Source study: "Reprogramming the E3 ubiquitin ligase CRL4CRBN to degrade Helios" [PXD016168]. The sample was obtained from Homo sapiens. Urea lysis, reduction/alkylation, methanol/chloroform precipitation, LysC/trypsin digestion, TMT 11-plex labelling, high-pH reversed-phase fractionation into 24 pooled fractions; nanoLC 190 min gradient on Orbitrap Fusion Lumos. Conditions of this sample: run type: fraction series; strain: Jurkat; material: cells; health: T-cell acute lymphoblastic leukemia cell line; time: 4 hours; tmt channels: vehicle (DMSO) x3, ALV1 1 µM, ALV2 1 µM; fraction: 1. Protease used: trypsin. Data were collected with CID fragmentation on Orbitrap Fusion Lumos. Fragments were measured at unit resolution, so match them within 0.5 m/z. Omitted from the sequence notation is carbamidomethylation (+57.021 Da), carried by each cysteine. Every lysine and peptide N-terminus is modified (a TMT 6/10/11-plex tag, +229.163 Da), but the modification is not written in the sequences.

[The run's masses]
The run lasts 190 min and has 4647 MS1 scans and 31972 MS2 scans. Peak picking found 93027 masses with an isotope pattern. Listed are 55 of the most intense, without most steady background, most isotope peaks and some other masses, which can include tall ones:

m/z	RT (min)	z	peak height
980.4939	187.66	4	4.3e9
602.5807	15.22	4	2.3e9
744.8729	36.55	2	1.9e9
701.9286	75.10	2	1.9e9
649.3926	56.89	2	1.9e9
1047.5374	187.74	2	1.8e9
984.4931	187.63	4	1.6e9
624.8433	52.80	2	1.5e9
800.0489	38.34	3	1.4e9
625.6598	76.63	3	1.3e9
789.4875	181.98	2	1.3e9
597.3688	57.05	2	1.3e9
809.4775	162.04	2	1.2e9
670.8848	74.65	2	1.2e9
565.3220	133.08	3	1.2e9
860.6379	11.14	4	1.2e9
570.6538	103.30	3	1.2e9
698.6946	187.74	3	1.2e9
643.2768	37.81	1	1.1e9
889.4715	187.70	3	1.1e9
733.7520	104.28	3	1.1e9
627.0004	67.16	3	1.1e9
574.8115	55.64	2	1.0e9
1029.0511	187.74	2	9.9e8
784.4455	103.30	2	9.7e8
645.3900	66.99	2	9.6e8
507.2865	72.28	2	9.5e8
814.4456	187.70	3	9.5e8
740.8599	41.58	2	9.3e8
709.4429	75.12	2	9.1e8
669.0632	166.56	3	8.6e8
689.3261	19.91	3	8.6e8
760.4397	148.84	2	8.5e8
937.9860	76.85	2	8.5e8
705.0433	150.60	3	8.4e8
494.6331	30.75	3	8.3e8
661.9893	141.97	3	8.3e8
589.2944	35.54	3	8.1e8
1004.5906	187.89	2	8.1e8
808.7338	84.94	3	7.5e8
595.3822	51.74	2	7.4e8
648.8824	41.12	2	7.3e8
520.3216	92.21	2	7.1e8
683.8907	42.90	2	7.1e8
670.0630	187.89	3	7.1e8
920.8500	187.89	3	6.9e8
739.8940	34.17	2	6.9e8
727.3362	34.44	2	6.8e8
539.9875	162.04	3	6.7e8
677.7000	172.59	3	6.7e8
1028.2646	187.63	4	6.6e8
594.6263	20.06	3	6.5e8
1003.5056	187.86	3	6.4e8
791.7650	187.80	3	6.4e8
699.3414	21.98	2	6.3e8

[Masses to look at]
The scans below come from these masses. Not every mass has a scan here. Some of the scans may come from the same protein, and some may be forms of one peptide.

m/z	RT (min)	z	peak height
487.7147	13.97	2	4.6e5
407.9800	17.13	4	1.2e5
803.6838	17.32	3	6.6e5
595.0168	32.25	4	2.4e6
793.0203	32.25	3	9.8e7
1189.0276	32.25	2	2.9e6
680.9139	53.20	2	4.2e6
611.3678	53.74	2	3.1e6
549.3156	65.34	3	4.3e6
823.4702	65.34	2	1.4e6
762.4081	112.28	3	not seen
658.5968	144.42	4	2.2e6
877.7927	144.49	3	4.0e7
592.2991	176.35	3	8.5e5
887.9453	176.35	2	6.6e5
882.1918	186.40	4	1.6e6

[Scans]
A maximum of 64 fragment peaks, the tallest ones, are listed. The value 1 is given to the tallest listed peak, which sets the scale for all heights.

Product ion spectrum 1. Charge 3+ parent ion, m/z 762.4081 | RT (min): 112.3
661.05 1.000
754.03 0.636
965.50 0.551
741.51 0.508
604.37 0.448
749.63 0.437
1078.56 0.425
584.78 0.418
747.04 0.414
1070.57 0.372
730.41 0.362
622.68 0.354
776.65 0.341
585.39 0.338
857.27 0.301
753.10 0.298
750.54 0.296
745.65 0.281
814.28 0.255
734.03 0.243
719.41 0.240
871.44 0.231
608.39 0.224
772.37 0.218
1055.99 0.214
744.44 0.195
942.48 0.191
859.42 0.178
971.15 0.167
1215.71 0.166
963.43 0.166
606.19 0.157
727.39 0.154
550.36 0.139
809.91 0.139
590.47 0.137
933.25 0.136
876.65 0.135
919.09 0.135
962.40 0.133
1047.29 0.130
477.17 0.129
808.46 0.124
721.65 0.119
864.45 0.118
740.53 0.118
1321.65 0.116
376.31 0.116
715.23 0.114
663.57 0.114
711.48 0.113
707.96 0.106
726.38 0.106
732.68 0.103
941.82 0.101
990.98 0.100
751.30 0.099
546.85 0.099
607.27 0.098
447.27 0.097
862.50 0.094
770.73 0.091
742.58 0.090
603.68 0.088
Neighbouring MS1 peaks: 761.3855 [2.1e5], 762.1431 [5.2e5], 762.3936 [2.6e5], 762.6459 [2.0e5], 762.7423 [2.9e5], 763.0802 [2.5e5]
Labelled peaks: 550.36 y4; 864.45 y7; 965.50 y8; 1078.56 y9; 1215.71 y10; 608.39 y10^2+; 707.96 y12^2+; 971.15 y18^2+; 772.37 b6; 871.44 b7; 942.48 b8; 1070.57 b9; 604.37 b10^2+; 661.05 b11^2+; 711.48 b12^2+; 1055.99 b18^2+; 809.91 b14-H2O^2+; 859.42 b15-H2O^2+; 744.44 a6
Best candidate: DPSSVGVAQHLTNTVFIDR
Est. probability: 99%
Protein: Isoform 2 of Splicing regulatory glutamine/lysine-rich protein 1 (SREK1, Q8WXA9-2)

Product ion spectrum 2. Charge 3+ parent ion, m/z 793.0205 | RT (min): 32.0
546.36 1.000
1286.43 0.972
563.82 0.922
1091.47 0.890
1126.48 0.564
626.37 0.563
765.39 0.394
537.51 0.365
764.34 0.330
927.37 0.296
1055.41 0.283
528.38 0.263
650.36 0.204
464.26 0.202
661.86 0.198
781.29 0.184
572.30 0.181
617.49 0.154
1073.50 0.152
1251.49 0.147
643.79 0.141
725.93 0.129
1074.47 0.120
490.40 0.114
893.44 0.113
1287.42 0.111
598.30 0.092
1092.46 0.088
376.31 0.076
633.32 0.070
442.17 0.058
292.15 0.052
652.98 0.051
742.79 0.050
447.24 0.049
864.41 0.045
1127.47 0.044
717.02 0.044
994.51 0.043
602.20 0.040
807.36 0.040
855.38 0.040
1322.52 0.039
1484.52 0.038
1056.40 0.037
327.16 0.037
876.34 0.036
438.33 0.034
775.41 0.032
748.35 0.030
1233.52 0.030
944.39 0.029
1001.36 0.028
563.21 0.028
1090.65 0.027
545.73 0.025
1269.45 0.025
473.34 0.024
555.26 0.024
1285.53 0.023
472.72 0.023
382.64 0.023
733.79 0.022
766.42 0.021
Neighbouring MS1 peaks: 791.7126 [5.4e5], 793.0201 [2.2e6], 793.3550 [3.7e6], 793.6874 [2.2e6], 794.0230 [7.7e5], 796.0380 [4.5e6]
Labelled peaks: 376.31 y1; 490.40 y2; 650.36 y3; 765.39 y4; 893.44 y5; 447.24 y5^2+; 994.51 y6; 1091.47 y7; 546.36 y7^2+; 1251.49 y8; 626.37 y8^2+; 1322.52 y9; 661.86 y9^2+; 725.93 y10^2+; 764.34 b4; 927.37 b5; 464.26 b5^2+; 1055.41 b6; 528.38 b6^2+; 1126.48 b7; 563.82 b7^2+; 1286.43 b8; 643.79 b8^2+; 1484.52 b10; 742.79 b10^2+; 748.35 y4-NH3; 876.34 y5-NH3; 1073.50 y7-H2O; 537.51 y7-H2O^2+; 1233.52 y8-H2O; 617.49 y8-H2O^2+; 652.98 y9-H2O^2+; 717.02 y10-H2O^2+; 1269.45 b8-NH3; 733.79 b10-H2O^2+; 855.38 b12-H2O^2+; 766.42 y4 iso1; 1056.40 b6 iso1; 1074.47 y7-H2O iso1; 1092.46 y7 iso1; 1127.47 b7 iso1; 1287.42 b8 iso1
Best candidate: ENCMYQACPTQDCNK
Est. probability: 99%
Protein: Replication protein A 70 kDa DNA-binding subunit (RPA1, P27694)

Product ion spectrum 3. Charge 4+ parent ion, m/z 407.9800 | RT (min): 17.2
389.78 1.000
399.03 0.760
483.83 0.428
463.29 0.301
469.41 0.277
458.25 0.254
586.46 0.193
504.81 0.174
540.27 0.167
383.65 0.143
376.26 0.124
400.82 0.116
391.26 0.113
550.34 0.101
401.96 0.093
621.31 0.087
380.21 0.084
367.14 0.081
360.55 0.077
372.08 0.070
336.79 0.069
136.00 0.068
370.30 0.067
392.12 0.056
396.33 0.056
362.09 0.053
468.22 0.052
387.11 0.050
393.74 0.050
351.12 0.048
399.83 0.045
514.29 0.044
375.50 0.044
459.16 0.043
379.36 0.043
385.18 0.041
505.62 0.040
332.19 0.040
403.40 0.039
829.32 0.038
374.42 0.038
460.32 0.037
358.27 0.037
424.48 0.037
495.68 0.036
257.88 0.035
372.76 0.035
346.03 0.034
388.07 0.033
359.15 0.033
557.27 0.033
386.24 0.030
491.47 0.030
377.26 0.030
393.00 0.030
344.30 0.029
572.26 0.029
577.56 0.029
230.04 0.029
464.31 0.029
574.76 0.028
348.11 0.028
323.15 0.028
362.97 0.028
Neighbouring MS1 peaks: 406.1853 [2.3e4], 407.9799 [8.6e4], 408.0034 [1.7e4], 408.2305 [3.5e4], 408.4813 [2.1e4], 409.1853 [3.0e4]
Labelled peaks: 376.26 y1; 463.29 y2; 550.34 y3; 400.82 y5^2+; 469.41 y6^2+; 504.81 y7^2+; 586.46 y8^2+; 391.26 y8^3+; 458.25 b2; 621.31 b3; 829.32 b5; 483.83 b6^2+; 540.27 b7^2+; 389.78 b8^3+; 358.27 y1-H2O; 136.00 immonium Y; 377.26 y1 iso1; 459.16 b2 iso1; 464.31 y2 iso1
Best candidate: PMYAHHISSK
Est. probability: 99%
Protein: THO complex subunit 2 (THOC2, Q8NI27)

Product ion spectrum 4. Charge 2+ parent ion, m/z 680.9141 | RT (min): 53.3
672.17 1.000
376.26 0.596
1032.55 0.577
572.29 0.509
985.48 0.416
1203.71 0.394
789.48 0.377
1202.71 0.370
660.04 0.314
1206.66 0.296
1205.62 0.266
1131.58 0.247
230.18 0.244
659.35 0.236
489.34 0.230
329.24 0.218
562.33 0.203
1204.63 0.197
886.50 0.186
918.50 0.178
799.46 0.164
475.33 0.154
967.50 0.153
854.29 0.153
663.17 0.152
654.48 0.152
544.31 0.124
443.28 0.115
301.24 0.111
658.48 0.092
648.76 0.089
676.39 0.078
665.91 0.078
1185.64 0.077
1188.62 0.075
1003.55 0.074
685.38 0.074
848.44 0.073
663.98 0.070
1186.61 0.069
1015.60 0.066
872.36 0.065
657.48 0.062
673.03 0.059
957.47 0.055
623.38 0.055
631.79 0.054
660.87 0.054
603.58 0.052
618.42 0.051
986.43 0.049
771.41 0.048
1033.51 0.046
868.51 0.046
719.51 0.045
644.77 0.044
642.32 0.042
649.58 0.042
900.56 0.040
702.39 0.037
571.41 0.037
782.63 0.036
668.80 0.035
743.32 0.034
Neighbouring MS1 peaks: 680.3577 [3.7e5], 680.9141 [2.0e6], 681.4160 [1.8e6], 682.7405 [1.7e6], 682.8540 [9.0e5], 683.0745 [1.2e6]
Labelled peaks: 376.26 y1; 475.33 y2; 562.33 y3; 676.39 y4; 789.48 y5; 918.50 y6; 1032.55 y7; 329.24 b1; 443.28 b2; 572.29 b3; 685.38 b4; 799.46 b5; 886.50 b6; 985.48 b7; 658.48 y4-H2O; 659.35 y4-NH3; 900.56 y6-H2O; 1015.60 y7-NH3; 868.51 b6-H2O; 967.50 b7-H2O; 301.24 a1; 657.48 a4; 544.31 a3 or y3-H2O; 672.17 parent-H2O^2+; 986.43 b7 iso1; 1033.51 y7 iso1
Best candidate: VNELNSVK
Est. probability: 99%
Protein: Aftiphilin (AFTPH, Q6ULP2)

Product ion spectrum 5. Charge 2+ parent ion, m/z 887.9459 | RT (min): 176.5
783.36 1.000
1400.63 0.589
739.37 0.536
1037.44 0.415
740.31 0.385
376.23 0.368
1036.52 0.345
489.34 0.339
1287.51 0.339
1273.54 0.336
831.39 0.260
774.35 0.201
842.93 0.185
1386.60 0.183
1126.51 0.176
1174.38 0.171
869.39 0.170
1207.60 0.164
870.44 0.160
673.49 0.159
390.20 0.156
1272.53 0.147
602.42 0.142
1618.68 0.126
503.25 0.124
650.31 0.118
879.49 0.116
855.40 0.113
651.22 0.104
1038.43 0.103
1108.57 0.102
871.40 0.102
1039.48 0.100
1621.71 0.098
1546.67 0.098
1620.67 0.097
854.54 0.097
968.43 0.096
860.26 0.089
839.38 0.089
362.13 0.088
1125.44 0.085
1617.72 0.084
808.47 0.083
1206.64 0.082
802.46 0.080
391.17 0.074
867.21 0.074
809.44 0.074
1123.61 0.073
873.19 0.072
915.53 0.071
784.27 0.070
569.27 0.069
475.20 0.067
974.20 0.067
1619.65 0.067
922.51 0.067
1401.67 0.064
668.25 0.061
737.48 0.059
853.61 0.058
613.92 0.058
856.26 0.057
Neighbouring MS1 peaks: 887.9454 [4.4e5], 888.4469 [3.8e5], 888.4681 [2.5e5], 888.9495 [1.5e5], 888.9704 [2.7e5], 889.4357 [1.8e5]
Labelled peaks: 569.27 y4; 668.25 y5; 739.37 y6; 854.54 y7; 1125.44 y10; 1272.53 y11; 390.20 b1; 503.25 b2; 650.31 b3; 737.48 b4; 808.47 b5; 1036.52 b7; 1206.64 b9; 1108.57 y10-NH3; 362.13 a1
Best candidate: CIFSAIDAVYCAR
Est. probability: 99%
Protein: THO complex subunit 2 (THOC2, Q8NI27)

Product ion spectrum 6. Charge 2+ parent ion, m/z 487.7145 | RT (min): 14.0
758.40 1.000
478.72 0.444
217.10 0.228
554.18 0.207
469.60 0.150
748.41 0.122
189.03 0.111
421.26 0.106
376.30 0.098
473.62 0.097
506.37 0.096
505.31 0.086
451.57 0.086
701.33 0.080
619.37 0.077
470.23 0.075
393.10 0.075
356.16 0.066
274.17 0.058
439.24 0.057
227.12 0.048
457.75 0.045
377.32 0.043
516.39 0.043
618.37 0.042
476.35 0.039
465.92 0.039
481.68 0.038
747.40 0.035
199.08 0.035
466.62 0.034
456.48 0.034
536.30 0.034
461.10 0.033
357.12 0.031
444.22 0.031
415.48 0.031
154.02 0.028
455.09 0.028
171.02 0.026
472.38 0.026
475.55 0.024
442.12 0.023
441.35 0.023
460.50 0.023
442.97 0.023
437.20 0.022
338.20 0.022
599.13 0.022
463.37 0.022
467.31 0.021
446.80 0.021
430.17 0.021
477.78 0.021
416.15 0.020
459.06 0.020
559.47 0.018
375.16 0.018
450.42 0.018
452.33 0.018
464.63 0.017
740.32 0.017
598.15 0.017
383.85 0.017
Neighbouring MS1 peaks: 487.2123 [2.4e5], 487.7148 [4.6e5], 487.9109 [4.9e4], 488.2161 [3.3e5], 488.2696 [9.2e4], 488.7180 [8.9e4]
Labelled peaks: none
Best candidate: unidentified

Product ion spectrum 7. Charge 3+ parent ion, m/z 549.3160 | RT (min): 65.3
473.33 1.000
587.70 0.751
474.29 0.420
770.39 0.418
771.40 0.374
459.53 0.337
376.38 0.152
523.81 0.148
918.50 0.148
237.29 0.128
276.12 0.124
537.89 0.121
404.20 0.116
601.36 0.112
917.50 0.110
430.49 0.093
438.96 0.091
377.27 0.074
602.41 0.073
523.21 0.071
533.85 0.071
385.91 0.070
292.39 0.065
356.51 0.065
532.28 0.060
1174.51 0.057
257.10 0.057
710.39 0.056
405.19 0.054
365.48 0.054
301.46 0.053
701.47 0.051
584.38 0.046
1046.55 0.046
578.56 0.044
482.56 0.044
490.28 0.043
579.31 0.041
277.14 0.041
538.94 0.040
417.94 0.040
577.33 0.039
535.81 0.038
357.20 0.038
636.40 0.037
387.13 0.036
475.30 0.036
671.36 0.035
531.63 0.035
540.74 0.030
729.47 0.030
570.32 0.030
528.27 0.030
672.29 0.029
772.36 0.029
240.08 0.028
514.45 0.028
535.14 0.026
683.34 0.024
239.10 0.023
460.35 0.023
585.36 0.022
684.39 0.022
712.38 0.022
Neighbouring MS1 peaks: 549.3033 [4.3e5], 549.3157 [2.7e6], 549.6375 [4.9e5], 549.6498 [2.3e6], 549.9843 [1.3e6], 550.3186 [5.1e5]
Labelled peaks: 376.38 y1; 473.33 y2; 237.29 y2^2+; 601.36 y3; 729.47 y4; 438.96 y5^2+; 671.36 b5; 770.39 b6; 917.50 b7; 459.53 b7^2+; 587.70 b9^2+; 712.38 y4-NH3; 430.49 y5-NH3^2+; 474.29 y2 iso1
Best candidate: PGEASVFQQPK
Est. probability: 99%
Protein: Exocyst complex component 2 (EXOC2, Q96KP1)

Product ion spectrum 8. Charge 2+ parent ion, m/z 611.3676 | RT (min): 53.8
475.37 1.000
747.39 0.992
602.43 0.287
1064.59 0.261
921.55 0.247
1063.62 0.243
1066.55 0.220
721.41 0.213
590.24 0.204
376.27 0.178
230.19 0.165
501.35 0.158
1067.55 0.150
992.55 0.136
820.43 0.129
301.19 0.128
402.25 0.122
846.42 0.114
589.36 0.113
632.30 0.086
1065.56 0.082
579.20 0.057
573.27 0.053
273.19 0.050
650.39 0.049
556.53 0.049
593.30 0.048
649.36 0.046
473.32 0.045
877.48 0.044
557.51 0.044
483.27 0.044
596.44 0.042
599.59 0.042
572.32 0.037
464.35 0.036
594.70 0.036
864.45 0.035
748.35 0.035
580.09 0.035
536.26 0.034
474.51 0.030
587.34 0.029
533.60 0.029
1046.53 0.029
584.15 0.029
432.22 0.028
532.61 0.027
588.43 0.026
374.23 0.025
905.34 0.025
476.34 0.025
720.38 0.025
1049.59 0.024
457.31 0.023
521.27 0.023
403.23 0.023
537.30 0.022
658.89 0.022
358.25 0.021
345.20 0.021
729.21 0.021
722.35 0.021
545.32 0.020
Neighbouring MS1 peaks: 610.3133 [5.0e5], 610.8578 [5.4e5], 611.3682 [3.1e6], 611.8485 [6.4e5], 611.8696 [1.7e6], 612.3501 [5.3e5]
Labelled peaks: 376.27 y1; 475.37 y2; 590.24 y3; 721.41 y4; 820.43 y5; 921.55 y6; 301.19 b1; 402.25 b2; 501.35 b3; 632.30 b4; 747.39 b5; 846.42 b6; 358.25 y1-H2O; 457.31 y2-H2O; 572.32 y3-H2O; 573.27 y3-NH3; 483.27 b3-H2O; 273.19 a1; 374.23 a2; 473.32 a3; 602.43 parent-H2O^2+; 403.23 b2 iso1; 476.34 y2 iso1; 722.35 y4 iso1; 748.35 b5 iso1
Best candidate: ATVMDVK
Est. probability: 99%
Protein: Replication protein A 70 kDa DNA-binding subunit (RPA1, P27694)

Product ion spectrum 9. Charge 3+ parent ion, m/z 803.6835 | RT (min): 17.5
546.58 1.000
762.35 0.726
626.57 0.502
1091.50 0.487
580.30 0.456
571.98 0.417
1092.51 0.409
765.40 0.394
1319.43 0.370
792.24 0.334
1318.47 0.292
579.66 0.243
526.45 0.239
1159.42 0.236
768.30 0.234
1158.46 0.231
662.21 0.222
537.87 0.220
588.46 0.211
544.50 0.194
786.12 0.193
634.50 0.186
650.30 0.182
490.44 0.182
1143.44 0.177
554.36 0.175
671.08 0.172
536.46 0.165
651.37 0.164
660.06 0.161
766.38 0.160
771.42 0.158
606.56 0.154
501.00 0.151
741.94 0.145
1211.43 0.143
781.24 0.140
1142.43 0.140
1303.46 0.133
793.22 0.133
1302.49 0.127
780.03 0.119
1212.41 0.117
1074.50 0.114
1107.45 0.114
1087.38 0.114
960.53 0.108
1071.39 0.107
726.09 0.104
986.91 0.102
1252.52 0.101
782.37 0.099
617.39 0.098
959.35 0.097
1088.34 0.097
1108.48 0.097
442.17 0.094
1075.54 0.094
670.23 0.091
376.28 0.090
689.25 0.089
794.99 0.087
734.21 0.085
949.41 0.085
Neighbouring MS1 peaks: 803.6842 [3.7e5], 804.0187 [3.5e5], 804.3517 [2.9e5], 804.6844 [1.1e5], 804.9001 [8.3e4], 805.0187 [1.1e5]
Relative to scan 2, this peptide measures about 31.99 Da heavier. Recurring here: that scan's y1, y2, y3, y4, y7, y7^2+, y8^2+ and y10^2+. Moved by the same mass, divided by the ion's charge: scan 2's b5 to 959.35, b6 to 1087.38, b7 to 1158.46, b7^2+ to 579.66, b8 to 1318.47.
Labelled peaks: 376.28 y1; 490.44 y2; 650.30 y3; 765.40 y4; 1091.50 y7; 546.58 y7^2+; 626.57 y8^2+; 726.09 y10^2+; 959.35 b5; 1087.38 b6; 1158.46 b7; 579.66 b7^2+; 1318.47 b8; 660.06 b8^2+; 1074.50 y7-NH3; 768.30 a4; 766.38 y4 iso1; 1075.54 y7-NH3 iso1; 1088.34 b6 iso1; 1092.51 y7 iso1
Best candidate: ENCM(diox)YQACPTQDCNK
Est. probability: 85%
Also possible: none of these (15%)
Protein: Replication protein A 70 kDa DNA-binding subunit (RPA1, P27694)

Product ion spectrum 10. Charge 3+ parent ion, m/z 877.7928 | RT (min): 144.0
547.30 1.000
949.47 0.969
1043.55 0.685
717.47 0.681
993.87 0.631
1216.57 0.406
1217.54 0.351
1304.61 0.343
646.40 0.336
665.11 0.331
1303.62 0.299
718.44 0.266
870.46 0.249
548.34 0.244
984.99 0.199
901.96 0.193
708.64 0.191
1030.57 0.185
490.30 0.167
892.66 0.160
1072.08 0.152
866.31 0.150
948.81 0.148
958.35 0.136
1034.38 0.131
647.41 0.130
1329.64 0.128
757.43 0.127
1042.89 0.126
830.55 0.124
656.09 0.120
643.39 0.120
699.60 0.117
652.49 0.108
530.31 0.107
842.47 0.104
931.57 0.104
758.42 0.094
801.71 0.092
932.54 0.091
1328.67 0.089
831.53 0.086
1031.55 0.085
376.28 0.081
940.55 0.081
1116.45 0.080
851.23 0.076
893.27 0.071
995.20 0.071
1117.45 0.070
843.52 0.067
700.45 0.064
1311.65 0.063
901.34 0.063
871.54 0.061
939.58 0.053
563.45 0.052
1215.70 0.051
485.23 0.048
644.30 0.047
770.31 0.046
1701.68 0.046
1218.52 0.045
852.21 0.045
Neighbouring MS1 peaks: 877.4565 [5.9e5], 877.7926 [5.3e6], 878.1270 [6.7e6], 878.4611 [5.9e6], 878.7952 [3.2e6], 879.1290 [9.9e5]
Labelled peaks: 376.28 y1; 490.30 y2; 547.30 y3; 646.40 y4; 717.47 y5; 830.55 y6; 931.57 y7; 1328.67 y11; 665.11 y11^2+; 708.64 y12^2+; 801.71 y13^2+; 995.20 y16^2+; 643.39 b4; 757.43 b5; 870.46 b6; 1030.57 b7; 1216.57 b8; 1303.62 b9; 652.49 b9^2+; 851.23 b13^2+; 901.34 b14^2+; 958.35 b15^2+; 993.87 b16^2+; 1311.65 y11-NH3; 656.09 y11-H2O^2+; 892.66 b14-H2O^2+; 548.34 y3 iso1; 644.30 b4 iso1; 647.41 y4 iso1; 718.44 y5 iso1; 831.53 y6 iso1; 871.54 b6 iso1; 1031.55 b7 iso1; 1217.54 b8 iso1
Best candidate: GENINICWSPDGQTIAVGNK
Est. probability: 99%
Protein: THO complex subunit 3 (THOC3, Q96J01)

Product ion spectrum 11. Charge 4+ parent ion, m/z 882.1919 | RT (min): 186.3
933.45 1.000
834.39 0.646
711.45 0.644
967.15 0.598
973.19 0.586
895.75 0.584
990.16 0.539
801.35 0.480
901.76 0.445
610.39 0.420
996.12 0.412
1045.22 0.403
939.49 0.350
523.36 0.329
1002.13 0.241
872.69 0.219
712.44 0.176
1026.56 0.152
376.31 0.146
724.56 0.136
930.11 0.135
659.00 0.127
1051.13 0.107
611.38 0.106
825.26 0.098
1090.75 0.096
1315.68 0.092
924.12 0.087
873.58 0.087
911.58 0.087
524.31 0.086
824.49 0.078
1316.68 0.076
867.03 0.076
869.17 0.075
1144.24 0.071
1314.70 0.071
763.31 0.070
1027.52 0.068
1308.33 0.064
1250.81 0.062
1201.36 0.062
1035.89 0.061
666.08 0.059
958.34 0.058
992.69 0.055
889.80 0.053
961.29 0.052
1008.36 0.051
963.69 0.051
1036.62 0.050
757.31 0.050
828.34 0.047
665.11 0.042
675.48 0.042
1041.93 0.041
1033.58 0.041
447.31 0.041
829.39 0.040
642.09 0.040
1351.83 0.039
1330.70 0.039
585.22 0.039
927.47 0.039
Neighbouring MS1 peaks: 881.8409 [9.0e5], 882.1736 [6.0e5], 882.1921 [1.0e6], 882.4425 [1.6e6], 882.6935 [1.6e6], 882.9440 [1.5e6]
Labelled peaks: 376.31 y1; 523.36 y2; 610.39 y3; 711.45 y4; 824.49 y5; 911.58 y6; 1026.56 y7; 1316.68 b9; 659.00 b9^2+; 724.56 b10^2+; 1144.24 b17^2+; 801.35 b18^3+; 1250.81 b19^2+; 834.39 b19^3+; 1308.33 b20^2+; 872.69 b20^3+; 901.76 b21^3+; 939.49 b22^3+; 973.19 b23^3+; 1002.13 b24^3+; 524.31 y2 iso1; 611.38 y3 iso1; 712.44 y4 iso1; 1027.52 y7 iso1
Best candidate: EEFVPSNHFMPIHEFSENVDSLTSFK
Est. probability: 99%
Protein: Aftiphilin (AFTPH, Q6ULP2)

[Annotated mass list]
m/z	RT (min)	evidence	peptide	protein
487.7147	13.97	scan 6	not assigned	-
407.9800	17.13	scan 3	PMYAHHISSK	THOC2
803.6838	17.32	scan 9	ENCM(diox)YQACPTQDCNK	RPA1
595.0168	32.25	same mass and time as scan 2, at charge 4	ENCMYQACPTQDCNK	RPA1
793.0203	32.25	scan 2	ENCMYQACPTQDCNK	RPA1
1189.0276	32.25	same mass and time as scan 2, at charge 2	ENCMYQACPTQDCNK	RPA1
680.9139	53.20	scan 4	VNELNSVK	AFTPH
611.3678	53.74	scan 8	ATVMDVK	RPA1
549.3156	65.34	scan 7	PGEASVFQQPK	EXOC2
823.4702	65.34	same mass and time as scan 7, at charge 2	PGEASVFQQPK	EXOC2
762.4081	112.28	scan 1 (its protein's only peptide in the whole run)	DPSSVGVAQHLTNTVFIDR	SREK1 (rests on one peptide)
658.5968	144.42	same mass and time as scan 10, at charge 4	GENINICWSPDGQTIAVGNK	THOC3
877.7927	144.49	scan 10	GENINICWSPDGQTIAVGNK	THOC3
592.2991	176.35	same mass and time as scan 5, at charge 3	CIFSAIDAVYCAR	THOC2
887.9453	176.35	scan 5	CIFSAIDAVYCAR	THOC2
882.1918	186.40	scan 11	EEFVPSNHFMPIHEFSENVDSLTSFK	AFTPH

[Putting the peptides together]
- Scans 2, 8 and 9: 2 peptides of Replication protein A 70 kDa DNA-binding subunit (RPA1, P27694). These scans cover residues 474-488 and 589-595 of its 616 residues.
- Scans 3 and 5: 2 peptides of THO complex subunit 2 (THOC2, Q8NI27). These scans cover residues 820-829 and 986-998 of its 1593 residues.
- Scans 4 and 11: 2 peptides of Aftiphilin (AFTPH, Q6ULP2). These scans cover residues 57-82 and 270-277 of its 936 residues.